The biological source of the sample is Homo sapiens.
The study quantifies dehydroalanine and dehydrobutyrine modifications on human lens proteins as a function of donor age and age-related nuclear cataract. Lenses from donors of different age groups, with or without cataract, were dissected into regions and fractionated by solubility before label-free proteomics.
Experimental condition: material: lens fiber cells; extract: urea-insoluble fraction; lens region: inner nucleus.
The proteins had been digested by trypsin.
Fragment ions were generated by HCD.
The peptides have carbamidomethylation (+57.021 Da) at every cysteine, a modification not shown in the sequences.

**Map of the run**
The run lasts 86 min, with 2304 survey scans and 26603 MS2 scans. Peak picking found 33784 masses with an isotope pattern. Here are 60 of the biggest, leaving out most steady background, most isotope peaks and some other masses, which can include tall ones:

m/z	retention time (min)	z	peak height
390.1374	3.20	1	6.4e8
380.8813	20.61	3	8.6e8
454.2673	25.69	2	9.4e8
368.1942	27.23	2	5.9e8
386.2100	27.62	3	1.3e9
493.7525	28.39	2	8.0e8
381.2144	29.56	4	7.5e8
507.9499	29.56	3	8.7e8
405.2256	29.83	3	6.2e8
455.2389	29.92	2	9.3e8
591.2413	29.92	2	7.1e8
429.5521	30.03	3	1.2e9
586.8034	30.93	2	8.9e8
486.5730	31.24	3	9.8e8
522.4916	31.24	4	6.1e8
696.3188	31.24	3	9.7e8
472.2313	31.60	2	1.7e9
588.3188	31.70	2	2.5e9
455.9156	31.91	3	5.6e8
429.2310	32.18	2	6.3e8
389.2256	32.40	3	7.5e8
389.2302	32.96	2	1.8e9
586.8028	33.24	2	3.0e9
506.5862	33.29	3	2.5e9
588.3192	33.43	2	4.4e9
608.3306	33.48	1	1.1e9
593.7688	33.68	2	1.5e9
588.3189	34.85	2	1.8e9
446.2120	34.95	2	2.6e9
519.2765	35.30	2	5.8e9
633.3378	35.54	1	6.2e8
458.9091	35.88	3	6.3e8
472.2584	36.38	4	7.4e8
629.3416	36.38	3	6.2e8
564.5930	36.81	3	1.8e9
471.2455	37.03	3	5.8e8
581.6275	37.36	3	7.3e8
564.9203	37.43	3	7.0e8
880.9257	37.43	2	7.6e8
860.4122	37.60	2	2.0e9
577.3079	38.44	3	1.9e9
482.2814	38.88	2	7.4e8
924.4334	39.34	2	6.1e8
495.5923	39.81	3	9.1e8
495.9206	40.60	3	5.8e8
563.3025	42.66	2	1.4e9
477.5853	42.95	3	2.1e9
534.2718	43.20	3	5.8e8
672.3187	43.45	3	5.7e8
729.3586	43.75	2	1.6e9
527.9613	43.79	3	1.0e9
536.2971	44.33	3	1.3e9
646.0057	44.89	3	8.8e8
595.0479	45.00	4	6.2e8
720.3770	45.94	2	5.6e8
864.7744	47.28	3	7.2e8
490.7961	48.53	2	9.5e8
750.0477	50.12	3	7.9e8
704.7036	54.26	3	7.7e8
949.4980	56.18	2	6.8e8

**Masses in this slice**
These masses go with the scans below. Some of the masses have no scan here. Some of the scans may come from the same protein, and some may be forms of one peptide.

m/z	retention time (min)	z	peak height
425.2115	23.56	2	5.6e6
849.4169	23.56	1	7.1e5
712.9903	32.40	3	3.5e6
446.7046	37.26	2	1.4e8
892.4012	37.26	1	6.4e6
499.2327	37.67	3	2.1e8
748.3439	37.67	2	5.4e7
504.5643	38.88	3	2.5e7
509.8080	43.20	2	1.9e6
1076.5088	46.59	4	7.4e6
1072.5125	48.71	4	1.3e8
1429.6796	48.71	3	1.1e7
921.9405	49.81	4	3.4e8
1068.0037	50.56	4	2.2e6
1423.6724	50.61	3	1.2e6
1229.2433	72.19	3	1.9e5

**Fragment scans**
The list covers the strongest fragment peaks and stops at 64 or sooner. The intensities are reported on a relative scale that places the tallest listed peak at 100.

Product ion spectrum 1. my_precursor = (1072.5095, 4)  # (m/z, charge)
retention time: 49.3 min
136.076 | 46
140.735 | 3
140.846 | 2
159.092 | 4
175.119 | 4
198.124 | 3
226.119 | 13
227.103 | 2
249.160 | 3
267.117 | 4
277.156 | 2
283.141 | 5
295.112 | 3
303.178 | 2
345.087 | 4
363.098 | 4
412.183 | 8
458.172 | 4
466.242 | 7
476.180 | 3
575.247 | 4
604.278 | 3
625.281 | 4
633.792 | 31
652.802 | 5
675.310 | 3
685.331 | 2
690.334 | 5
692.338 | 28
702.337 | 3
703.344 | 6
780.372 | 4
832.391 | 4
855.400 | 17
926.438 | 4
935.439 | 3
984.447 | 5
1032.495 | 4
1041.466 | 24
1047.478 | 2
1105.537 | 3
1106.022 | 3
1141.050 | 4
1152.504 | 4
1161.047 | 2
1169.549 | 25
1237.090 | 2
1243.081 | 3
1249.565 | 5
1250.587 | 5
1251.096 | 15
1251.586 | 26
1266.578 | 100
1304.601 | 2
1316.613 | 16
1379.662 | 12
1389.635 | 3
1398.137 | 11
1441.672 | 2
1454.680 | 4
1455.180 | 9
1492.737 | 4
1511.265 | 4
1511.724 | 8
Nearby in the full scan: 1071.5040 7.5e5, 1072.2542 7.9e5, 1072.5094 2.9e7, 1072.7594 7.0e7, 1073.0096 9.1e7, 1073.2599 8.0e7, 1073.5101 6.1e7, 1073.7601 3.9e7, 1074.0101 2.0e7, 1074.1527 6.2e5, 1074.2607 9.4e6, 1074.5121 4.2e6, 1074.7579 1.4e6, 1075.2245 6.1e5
Candidates:
  CN(deam)SIKVEGGTWAVYERPNFAGYMYILPQGEYPEYQR: 0.98
Source protein: Gamma-crystallin S (CRYGS, P22914)
Identified fragments: 175.119 y1, 303.178 y2, 466.242 y3, 692.338 y5, 855.400 y6, 984.447 y7, 1041.466 y8, 1266.578 y10, 633.792 y10^2, 1379.662 y11, 690.334 y11^2, 1492.737 y12, 1032.495 y35^4, 363.098 b3, 476.180 b4, 604.278 b5, 703.344 b6, 832.391 b7, 1047.478 b10, 1304.601 b12, 652.802 b12^2, 702.337 b13^2, 926.438 b16^2, 1141.050 b20^2, 1169.549 b21^2, 1316.613 b23^2, 1398.137 b24^2, 1454.680 b25^2, 675.310 y5-NH3, 1152.504 y9-NH3, 625.281 y10-NH3^2, 345.087 b3-H2O, 458.172 b4-H2O, 685.331 b6-H2O, 1161.047 b21-NH3^2, 1389.635 b24-NH3^2, 198.124 int. PQ-CO, 226.119 int. PQ, 227.103 int. PE, 249.160 int. YI-CO, 267.117 int. YM-CO, 277.156 int. YI, 283.141 int. PQG, 295.112 int. YM, 412.183 int. PQGE, 575.247 int. PQGEY, 136.076 imm. Y, 159.092 imm. W, 1455.180 b25^2 isotope

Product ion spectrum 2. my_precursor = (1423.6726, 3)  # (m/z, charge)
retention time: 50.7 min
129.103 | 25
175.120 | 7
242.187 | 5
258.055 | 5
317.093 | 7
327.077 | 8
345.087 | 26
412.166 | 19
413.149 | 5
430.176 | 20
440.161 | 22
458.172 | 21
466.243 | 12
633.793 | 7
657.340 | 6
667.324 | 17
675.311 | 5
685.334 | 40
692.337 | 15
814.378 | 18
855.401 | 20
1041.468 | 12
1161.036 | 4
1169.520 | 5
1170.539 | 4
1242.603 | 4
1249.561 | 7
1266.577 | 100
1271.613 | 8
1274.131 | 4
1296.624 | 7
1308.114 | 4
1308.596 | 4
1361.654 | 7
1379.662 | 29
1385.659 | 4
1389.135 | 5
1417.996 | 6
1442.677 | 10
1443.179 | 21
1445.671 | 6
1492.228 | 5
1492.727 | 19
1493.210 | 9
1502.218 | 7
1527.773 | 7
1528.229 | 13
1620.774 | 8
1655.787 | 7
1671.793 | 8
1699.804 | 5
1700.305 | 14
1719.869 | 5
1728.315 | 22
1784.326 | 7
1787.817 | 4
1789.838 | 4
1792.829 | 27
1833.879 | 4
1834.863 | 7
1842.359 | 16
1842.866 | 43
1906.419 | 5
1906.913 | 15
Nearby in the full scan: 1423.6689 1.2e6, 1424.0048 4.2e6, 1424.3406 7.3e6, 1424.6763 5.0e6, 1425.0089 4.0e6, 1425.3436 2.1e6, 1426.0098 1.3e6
Compared with scan 1, this peptide measures about 18.01 Da lighter. The peaks in common include scan 1's y1, y3, y5, y6, y8, y10, y10^2 and y11. Moved by the same mass, divided by the ion's charge: that scan's b3 to 345.087, b4 to 458.172, b6 to 685.334, b7 to 814.378, b24^2 to 1389.135.
Candidates:
  CN(-nh3)SIKVEGGTWAVYERPNFAGYMYILPQGEYPEYQR: 0.75
Source protein: Gamma-crystallin S (CRYGS, P22914), if the peptide is right
Identified fragments: 175.120 y1, 466.243 y3, 692.337 y5, 855.401 y6, 1041.468 y8, 1169.520 y9, 1266.577 y10, 633.793 y10^2, 1379.662 y11, 1296.624 y21^2, 1442.677 y23^2, 1620.774 y26^2, 1699.804 y28^2, 1728.315 y29^2, 1792.829 y30^2, 1842.359 y31^2, 1906.419 y32^2, 258.055 b2, 345.087 b3, 458.172 b4, 685.334 b6, 814.378 b7, 1385.659 b13, 1833.879 b16, 1389.135 b24^2, 1445.671 b25^2, 1502.218 b26^2, 675.311 y5-NH3, 1249.561 y10-NH3, 1361.654 y11-H2O, 1161.036 y19-H2O^2, 1784.326 y30-NH3^2, 327.077 b3-H2O, 440.161 b4-H2O, 667.324 b6-H2O, 1493.210 b26-H2O^2, 317.093 a3, 430.176 a4, 657.340 a6, 1417.996 p-NH3^3, 242.187 int. IK, 1443.179 y23^2 isotope, 1700.305 y28^2 isotope, 1842.866 y31^2 isotope, 1906.913 y32^2 isotope

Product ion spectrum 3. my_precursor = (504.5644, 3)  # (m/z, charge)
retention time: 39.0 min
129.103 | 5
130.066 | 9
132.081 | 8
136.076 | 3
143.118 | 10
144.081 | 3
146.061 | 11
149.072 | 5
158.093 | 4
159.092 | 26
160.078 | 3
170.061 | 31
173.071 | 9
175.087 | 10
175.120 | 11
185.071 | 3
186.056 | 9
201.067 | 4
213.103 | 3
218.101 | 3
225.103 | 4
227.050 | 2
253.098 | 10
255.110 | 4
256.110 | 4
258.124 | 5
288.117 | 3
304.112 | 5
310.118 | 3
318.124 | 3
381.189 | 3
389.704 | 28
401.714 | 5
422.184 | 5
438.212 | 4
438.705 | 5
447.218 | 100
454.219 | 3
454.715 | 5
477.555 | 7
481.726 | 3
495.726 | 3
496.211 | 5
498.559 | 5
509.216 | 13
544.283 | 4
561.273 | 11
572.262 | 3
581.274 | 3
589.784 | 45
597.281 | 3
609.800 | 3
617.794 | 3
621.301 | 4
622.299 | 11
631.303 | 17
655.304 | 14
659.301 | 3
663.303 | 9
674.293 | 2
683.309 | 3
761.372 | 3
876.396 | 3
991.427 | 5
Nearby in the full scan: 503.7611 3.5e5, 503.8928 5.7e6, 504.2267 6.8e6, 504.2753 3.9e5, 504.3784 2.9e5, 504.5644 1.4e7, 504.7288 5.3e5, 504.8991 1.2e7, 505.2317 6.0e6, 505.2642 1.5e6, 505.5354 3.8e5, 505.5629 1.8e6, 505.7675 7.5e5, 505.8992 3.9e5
Candidates:
  WM(ox)GLN(deam)DRLSSCR: 0.60
  W(ox)MGLN(deam)DRLSSCR: 0.40
The peaks do not settle the modification site.
Source protein: Gamma-crystallin S (CRYGS, P22914)
Identified fragments (best match): 175.120 y1, 422.184 y3, 509.216 y4, 255.110 y4^2, 622.299 y5, 389.704 y6^2, 447.218 y7^2, 561.273 y9^2, 589.784 y10^2, 663.303 y11^2, 158.093 y1-NH3, 318.124 y2-NH3, 761.372 y6-NH3, 381.189 y6-NH3^2, 876.396 y7-NH3, 438.212 y7-H2O^2, 438.705 y7-NH3^2, 991.427 y8-NH3, 495.726 y8-H2O^2, 581.274 y10-NH3^2, 631.303 y11-CH4SO^2, 498.559 p-H2O^3, 159.092 imm. W

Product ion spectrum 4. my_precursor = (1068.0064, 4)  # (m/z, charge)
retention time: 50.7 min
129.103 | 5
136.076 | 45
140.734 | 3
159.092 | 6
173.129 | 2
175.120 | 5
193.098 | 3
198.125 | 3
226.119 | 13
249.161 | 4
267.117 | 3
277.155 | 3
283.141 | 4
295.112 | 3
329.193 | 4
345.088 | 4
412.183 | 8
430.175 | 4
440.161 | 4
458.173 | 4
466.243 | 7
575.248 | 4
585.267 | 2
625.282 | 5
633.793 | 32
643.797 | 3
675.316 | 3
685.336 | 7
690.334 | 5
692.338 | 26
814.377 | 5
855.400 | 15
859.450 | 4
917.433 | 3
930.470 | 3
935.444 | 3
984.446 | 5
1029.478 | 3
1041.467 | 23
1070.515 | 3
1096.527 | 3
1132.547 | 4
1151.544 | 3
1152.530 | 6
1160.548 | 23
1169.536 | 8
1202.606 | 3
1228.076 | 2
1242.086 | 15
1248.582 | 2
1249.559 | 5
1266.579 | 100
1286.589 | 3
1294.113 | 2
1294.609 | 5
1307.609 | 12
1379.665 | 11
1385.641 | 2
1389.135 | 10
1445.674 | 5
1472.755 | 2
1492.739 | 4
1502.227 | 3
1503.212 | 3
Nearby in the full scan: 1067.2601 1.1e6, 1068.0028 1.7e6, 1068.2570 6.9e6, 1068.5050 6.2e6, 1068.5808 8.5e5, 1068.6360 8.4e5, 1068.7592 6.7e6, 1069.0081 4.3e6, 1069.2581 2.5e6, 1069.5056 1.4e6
Against scan 1, the neutral mass is about 18.01 Da lighter. Recurring here: that scan's y6, y7, y8, y10, y10^2, y11, y11^2 and y12. Moved by the same mass: that scan's b3 to 345.088, b4 to 458.173, b6 to 685.336, b7 to 814.377, b10 to 1029.478.
Candidates:
  CN(-nh3)SIKVEGGTWAVYERPNFAGYMYILPQGEYPEYQR: 0.70
Source protein: Gamma-crystallin S (CRYGS, P22914), if the peptide is right
Identified fragments: 175.120 y1, 466.243 y3, 692.338 y5, 855.400 y6, 984.446 y7, 1041.467 y8, 1169.536 y9, 585.267 y9^2, 1266.579 y10, 633.793 y10^2, 1379.665 y11, 690.334 y11^2, 1492.739 y12, 345.088 b3, 458.173 b4, 685.336 b6, 814.377 b7, 1029.478 b10, 1286.589 b12, 643.797 b12^2, 917.433 b16^2, 1096.527 b19^2, 1160.548 b21^2, 1242.086 b22^2, 1307.609 b23^2, 1389.135 b24^2, 1445.674 b25^2, 1502.227 b26^2, 675.316 y5-NH3, 1249.559 y10-NH3, 625.282 y10-NH3^2, 440.161 b4-H2O, 1151.544 b21-H2O^2, 430.175 a4, 198.125 int. PQ-CO, 226.119 int. PQ, 249.161 int. YI-CO, 267.117 int. YM-CO, 277.155 int. YI, 283.141 int. PQG, 295.112 int. YM, 412.183 int. PQGE, 575.248 int. PQGEY, 136.076 imm. Y, 159.092 imm. W

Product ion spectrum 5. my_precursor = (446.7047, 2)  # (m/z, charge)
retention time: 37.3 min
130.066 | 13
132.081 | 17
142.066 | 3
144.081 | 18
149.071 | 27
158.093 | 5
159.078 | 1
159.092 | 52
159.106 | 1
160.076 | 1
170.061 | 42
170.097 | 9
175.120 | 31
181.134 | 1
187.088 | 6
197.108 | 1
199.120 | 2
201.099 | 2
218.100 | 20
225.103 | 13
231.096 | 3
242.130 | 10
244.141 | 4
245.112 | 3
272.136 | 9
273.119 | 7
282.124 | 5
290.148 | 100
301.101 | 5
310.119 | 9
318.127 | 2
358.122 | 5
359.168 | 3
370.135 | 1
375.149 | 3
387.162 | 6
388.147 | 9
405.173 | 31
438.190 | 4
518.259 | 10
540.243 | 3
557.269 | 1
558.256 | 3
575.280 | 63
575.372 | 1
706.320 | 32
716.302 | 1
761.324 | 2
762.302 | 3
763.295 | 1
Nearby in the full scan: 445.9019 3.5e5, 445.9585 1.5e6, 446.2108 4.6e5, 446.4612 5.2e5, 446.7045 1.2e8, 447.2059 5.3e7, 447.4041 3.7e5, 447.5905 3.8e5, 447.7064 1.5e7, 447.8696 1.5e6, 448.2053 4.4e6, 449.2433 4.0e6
Candidates:
  WMGLN(deam)DR: 0.99
Source protein: Gamma-crystallin S (CRYGS, P22914)
Identified fragments: 175.120 y1, 290.148 y2, 405.173 y3, 518.259 y4, 575.280 y5, 706.320 y6, 318.127 b2, 375.149 b3, 158.093 y1-NH3, 272.136 y2-H2O, 273.119 y2-NH3, 387.162 y3-H2O, 388.147 y3-NH3, 557.269 y5-H2O, 558.256 y5-NH3, 438.190 p-NH3^2, 159.092 imm. W

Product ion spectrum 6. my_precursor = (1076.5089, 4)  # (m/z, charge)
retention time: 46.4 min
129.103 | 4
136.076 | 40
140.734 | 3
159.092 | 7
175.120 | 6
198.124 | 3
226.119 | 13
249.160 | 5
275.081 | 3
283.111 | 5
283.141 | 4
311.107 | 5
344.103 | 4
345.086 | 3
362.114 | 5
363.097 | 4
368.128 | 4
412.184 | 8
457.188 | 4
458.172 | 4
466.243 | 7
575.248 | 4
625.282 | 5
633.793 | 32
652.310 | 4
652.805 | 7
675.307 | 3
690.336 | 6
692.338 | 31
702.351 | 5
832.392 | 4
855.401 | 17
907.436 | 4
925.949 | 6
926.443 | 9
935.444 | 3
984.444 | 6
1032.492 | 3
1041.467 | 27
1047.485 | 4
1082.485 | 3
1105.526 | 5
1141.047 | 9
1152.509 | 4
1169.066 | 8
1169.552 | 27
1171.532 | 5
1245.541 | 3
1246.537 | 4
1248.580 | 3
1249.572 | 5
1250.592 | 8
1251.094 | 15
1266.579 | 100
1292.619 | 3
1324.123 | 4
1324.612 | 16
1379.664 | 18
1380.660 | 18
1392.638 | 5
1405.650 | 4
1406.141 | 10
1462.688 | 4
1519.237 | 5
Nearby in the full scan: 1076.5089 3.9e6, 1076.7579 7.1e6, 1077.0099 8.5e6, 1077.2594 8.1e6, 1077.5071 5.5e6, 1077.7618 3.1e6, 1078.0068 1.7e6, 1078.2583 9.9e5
Candidates: unidentified

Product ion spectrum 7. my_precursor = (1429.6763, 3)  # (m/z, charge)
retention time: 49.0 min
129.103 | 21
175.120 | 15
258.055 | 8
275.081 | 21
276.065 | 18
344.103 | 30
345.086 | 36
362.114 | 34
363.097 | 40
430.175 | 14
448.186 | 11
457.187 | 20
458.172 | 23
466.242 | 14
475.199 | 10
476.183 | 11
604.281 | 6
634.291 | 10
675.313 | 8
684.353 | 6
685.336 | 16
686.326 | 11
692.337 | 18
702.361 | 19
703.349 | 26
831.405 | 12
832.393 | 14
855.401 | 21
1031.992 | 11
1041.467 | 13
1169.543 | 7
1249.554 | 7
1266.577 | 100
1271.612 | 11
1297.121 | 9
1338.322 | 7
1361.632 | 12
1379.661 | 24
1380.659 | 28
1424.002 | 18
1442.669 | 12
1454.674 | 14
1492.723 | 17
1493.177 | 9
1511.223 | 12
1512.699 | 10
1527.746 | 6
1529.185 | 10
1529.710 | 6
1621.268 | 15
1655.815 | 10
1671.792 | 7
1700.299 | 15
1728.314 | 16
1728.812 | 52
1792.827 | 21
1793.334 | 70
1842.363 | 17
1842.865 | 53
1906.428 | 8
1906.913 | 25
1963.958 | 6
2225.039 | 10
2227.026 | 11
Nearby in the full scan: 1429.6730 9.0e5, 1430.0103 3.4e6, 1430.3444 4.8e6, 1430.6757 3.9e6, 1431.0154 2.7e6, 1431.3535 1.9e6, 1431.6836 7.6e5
Same neutral mass as scan 1, in a different charge state and at about the same time. A modification may sit on another residue here, which would move the fragments between the two sites. Shared peaks include that scan's b25^2, y1, y3, y5, y6, y8, y10 and y11.
Candidates:
  CNSIKVEGGTWAVYERPN(deam)FAGYMYILPQGEYPEYQR: 0.95
Source protein: Gamma-crystallin S (CRYGS, P22914)
Identified fragments: 175.120 y1, 466.242 y3, 692.337 y5, 855.401 y6, 1041.467 y8, 1266.577 y10, 1379.661 y11, 1655.815 y13, 2225.039 y18, 1297.121 y21^2, 1361.632 y22^2, 1621.268 y26^2, 1671.792 y27^2, 1700.299 y28^2, 1728.812 y29^2, 1793.334 y30^2, 1842.865 y31^2, 1906.913 y32^2, 1338.322 y34^3, 275.081 b2, 362.114 b3, 475.199 b4, 702.361 b6, 831.405 b7, 1031.992 b18^2, 1454.674 b25^2, 1511.223 b26^2, 675.313 y5-NH3, 1249.554 y10-NH3, 258.055 b2-NH3, 344.103 b3-H2O, 345.086 b3-NH3, 457.187 b4-H2O, 458.172 b4-NH3, 684.353 b6-H2O, 685.336 b6-NH3, 1424.002 p-NH3^3, 1380.659 y11 isotope

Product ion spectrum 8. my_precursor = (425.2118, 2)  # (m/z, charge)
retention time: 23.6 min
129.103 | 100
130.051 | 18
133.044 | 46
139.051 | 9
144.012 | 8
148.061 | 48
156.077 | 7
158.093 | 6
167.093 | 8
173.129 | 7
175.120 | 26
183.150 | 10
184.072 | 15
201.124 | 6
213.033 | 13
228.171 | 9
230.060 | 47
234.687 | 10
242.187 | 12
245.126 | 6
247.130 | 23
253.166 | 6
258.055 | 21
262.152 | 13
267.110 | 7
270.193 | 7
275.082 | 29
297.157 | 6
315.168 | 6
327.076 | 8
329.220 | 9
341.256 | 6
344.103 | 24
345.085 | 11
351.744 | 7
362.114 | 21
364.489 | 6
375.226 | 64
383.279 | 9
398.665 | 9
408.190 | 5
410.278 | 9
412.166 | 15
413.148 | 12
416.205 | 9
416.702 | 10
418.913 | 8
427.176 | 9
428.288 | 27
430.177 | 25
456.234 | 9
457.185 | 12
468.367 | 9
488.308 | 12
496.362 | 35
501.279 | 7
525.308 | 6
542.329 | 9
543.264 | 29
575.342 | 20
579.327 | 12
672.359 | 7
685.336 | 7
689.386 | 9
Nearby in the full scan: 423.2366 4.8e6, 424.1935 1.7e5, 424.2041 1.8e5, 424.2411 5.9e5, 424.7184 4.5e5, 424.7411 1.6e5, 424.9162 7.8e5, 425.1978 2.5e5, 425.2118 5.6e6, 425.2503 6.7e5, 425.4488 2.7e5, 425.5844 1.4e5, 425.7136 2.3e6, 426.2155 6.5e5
Candidates:
  CNSIKVE: 0.99
Source protein: Gamma-crystallin S (CRYGS, P22914)
Identified fragments: 148.061 y1, 247.130 y2, 375.226 y3, 488.308 y4, 575.342 y5, 689.386 y6, 275.082 b2, 362.114 b3, 130.051 y1-H2O, 672.359 y6-NH3, 258.055 b2-NH3, 344.103 b3-H2O, 345.085 b3-NH3, 457.185 b4-H2O, 685.336 b6-NH3, 133.044 a1, 416.205 p-H2O^2, 416.702 p-NH3^2, 297.157 int. NSI-H2O, 315.168 int. NSI, 329.220 int. SIK, 341.256 int. IKV, 428.288 int. SIKV

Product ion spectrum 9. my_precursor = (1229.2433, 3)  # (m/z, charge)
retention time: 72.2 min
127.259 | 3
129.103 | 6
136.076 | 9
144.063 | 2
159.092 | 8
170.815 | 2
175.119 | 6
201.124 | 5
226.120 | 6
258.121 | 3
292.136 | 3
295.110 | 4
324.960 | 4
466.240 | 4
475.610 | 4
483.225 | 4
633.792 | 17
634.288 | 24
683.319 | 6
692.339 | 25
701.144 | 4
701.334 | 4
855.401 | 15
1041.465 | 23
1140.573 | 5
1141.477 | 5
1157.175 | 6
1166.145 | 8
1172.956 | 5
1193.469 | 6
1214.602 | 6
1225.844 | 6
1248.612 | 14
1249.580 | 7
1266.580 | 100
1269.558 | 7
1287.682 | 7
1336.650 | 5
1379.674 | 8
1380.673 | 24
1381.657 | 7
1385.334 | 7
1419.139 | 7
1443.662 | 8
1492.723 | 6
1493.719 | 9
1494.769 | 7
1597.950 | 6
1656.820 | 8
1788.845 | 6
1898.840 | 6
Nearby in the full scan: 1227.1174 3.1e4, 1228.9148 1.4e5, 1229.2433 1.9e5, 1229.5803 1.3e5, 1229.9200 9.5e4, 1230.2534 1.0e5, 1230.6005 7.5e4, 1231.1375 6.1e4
Candidates:
  VEGGTWAVYERPN(deam)FAGYMYILPQGEYPEYQR as its M+1 isotope: 0.65
  VEGGTWAVYER(cit)PN(deam)FAGYMYILPQGEYPEYQR: 0.20
Source protein: Gamma-crystallin S (CRYGS, P22914)
Identified fragments (best match): 175.119 y1, 466.240 y3, 692.339 y5, 855.401 y6, 1041.465 y8, 1266.580 y10, 633.792 y10^2, 1379.674 y11, 1492.723 y12, 701.334 b7, 1248.612 b11, 683.319 b7-H2O, 1443.662 b13-NH3, 1249.580 b22-H2O^2, 201.124 a2, 226.120 int. PQ, 295.110 int. YM, 136.076 imm. Y, 159.092 imm. W, 634.288 y10^2 isotope, 1380.673 y11 isotope, 1493.719 y12 isotope

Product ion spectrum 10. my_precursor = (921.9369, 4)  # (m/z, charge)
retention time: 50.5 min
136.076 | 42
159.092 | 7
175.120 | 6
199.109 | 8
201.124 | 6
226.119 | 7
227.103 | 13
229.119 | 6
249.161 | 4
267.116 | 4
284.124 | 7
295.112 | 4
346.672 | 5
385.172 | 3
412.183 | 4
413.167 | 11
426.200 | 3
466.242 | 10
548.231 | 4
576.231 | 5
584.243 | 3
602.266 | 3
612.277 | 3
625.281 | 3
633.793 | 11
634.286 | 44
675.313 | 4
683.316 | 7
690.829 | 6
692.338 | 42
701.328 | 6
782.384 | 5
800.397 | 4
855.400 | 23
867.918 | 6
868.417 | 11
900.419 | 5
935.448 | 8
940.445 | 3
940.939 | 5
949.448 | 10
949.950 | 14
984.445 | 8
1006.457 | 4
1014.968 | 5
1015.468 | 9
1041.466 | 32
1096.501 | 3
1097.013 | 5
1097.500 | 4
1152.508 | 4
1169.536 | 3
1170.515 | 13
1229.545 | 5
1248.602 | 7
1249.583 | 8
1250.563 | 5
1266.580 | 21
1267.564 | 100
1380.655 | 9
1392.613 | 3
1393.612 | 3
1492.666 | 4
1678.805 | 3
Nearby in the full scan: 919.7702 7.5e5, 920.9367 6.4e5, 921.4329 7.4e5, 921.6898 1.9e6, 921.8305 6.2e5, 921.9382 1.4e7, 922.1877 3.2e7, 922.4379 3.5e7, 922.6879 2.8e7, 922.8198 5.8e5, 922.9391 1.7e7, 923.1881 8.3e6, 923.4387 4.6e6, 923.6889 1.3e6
Against scan 7, this peptide measures about 602.29 Da lighter. Shared peaks include scan 7's y1, y3, y5, y6 and y8. Shifted by that mass: that scan's b7 to 229.119 (b2 here).
Candidates:
  VEGGTWAVYERPNFAGYMYILPQ(deam)GEYPEYQR: 0.98
Source protein: Gamma-crystallin S (CRYGS, P22914)
Identified fragments: 175.120 y1, 466.242 y3, 692.338 y5, 346.672 y5^2, 855.400 y6, 984.445 y7, 1041.466 y8, 1170.515 y9, 1267.564 y10, 634.286 y10^2, 1380.655 y11, 690.829 y11^2, 229.119 b2, 701.328 b7, 800.397 b8, 1248.602 b11, 867.918 b16^2, 949.448 b17^2, 1014.968 b18^2, 1096.501 b19^2, 675.313 y5-NH3, 1152.508 y9-H2O, 625.281 y10-H2O^2, 426.200 b5-H2O, 612.277 b6-H2O, 683.316 b7-H2O, 782.384 b8-H2O, 940.445 b17-H2O^2, 940.939 b17-NH3^2, 1006.457 b18-NH3^2, 201.124 a2, 199.109 int. PQ(deam)-CO, 227.103 int. PQ(deam), 267.116 int. YM-CO, 284.124 int. PQ(deam)G, 295.112 int. YM, 413.167 int. PQ(deam)GE, 576.231 int. PQ(deam)GEY, 136.076 imm. Y, 159.092 imm. W, 868.417 b16^2 isotope, 949.950 b17^2 isotope, 1015.468 b18^2 isotope

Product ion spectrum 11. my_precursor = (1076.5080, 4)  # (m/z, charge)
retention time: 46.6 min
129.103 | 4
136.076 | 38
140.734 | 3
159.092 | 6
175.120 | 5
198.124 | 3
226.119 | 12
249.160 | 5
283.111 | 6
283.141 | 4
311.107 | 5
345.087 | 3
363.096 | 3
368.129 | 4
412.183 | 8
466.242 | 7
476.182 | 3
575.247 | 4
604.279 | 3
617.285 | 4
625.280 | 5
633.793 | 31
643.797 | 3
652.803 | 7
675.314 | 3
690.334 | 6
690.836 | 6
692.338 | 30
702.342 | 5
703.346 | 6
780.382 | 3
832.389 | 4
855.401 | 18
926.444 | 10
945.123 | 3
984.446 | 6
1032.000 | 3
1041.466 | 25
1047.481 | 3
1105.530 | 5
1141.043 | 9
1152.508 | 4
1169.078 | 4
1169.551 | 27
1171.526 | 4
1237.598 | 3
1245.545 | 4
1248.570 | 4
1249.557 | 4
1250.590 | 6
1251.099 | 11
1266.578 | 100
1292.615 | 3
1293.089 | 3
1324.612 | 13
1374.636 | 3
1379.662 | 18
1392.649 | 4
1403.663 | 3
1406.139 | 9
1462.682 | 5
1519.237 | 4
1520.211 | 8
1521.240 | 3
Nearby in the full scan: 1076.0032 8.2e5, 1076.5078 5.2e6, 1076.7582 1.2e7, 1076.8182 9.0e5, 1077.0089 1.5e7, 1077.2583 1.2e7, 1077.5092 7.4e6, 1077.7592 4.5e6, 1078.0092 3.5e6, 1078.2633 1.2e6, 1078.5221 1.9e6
Relative to scan 1, this peptide measures about 15.99 Da heavier. Shared peaks include that scan's y5, y6, y7, y8, y10, y10^2, y11 and y11^2. Shifted by that mass, divided by the ion's charge: scan 1's b23^2 to 1324.612, b24^2 to 1406.139, b25^2 to 1462.682.
Candidates:
  CN(deam)SIKVEGGTWAVYERPNFAGYM(ox)YILPQGEYPEYQR: 0.98
Source protein: Gamma-crystallin S (CRYGS, P22914)
Identified fragments: 175.120 y1, 466.242 y3, 692.338 y5, 855.401 y6, 984.446 y7, 1041.466 y8, 1266.578 y10, 633.793 y10^2, 1379.662 y11, 690.334 y11^2, 363.096 b3, 476.182 b4, 604.279 b5, 703.346 b6, 832.389 b7, 1047.481 b10, 617.285 b11^2, 652.803 b12^2, 1403.663 b13, 702.342 b13^2, 926.444 b16^2, 1032.000 b18^2, 1105.530 b19^2, 1141.043 b20^2, 1169.551 b21^2, 1251.099 b22^2, 1324.612 b23^2, 1406.139 b24^2, 1462.682 b25^2, 1519.237 b26^2, 675.314 y5-NH3, 1152.508 y9-NH3, 1248.570 y10-H2O, 1249.557 y10-NH3, 625.280 y10-NH3^2, 345.087 b3-H2O, 643.797 b12-H2O^2, 198.124 int. PQ-CO, 226.119 int. PQ, 283.111 int. YM(ox)-CO, 283.141 int. PQG, 311.107 int. YM(ox), 368.129 int. GYM(ox), 412.183 int. PQGE, 575.247 int. PQGEY, 136.076 imm. Y, 159.092 imm. W, 690.836 y11^2 isotope

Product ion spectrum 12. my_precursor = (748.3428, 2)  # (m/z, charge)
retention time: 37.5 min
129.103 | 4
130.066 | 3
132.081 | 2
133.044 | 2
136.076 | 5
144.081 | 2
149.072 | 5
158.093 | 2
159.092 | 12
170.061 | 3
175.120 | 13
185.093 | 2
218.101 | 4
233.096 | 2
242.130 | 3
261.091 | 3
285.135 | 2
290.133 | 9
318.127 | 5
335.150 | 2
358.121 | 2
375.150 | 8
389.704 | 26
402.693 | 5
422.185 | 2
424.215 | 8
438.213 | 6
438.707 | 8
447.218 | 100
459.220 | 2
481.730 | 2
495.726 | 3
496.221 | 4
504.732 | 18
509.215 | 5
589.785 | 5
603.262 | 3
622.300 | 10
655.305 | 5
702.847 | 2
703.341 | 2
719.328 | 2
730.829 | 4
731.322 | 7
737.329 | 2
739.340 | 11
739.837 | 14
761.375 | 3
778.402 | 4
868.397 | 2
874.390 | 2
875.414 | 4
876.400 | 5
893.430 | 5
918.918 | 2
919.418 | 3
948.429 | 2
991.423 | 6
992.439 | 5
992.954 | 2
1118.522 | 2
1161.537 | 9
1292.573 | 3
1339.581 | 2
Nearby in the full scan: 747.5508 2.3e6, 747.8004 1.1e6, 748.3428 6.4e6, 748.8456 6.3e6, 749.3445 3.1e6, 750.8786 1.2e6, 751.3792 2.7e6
Against scan 5, this peptide measures about 603.28 Da heavier. Shared peaks include that scan's b2, b3 and y1. Shifted by that mass: that scan's y2 to 893.430 (y7 here).
Candidates:
  WMGLN(deam)DRLSSCR: 0.99
Source protein: Gamma-crystallin S (CRYGS, P22914)
Identified fragments: 175.120 y1, 335.150 y2, 422.185 y3, 509.215 y4, 622.300 y5, 778.402 y6, 389.704 y6^2, 893.430 y7, 447.218 y7^2, 504.732 y8^2, 589.785 y10^2, 655.305 y11^2, 318.127 b2, 375.150 b3, 603.262 b5, 874.390 b7, 1161.537 b10, 158.093 y1-NH3, 761.375 y6-NH3, 875.414 y7-H2O, 876.400 y7-NH3, 438.213 y7-H2O^2, 438.707 y7-NH3^2, 991.423 y8-NH3, 495.726 y8-H2O^2, 496.221 y8-NH3^2, 1292.573 y11-NH3, 290.133 a2, 739.340 p-H2O^2, 739.837 p-NH3^2, 133.044 imm. C(cam), 159.092 imm. W

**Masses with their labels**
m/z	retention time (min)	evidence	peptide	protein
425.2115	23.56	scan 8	CNSIKVE	CRYGS
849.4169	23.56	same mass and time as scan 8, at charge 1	CNSIKVE	CRYGS
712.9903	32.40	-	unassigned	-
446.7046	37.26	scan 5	WMGLN(deam)DR	CRYGS
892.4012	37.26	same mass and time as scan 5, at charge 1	WMGLN(deam)DR	CRYGS
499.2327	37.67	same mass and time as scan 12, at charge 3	WMGLN(deam)DRLSSCR	CRYGS
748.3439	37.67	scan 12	WMGLN(deam)DRLSSCR	CRYGS
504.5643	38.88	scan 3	WM(ox)GLN(deam)DRLSSCR (site uncertain)	CRYGS
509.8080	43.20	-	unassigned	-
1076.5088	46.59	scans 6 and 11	CN(deam)SIKVEGGTWAVYERPNFAGYM(ox)YILPQGEYPEYQR	CRYGS
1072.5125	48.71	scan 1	CN(deam)SIKVEGGTWAVYERPNFAGYMYILPQGEYPEYQR	CRYGS
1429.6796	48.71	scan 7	CNSIKVEGGTWAVYERPN(deam)FAGYMYILPQGEYPEYQR	CRYGS
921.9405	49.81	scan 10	VEGGTWAVYERPNFAGYMYILPQ(deam)GEYPEYQR	CRYGS
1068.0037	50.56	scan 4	CN(-nh3)SIKVEGGTWAVYERPNFAGYMYILPQGEYPEYQR (uncertain)	CRYGS, if the peptide is right
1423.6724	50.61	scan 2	CN(-nh3)SIKVEGGTWAVYERPNFAGYMYILPQGEYPEYQR (uncertain)	CRYGS, if the peptide is right
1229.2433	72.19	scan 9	VEGGTWAVYERPN(deam)FAGYMYILPQGEYPEYQR as its M+1 isotope (modification uncertain)	CRYGS

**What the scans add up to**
- Scans 1, 3, 5, 7, 8, 9, 10, 11 and 12: 5 peptides of Gamma-crystallin S (CRYGS, P22914). These scans cover residues 37-84 of its 178 residues. Scans 2 and 4 may belong here too.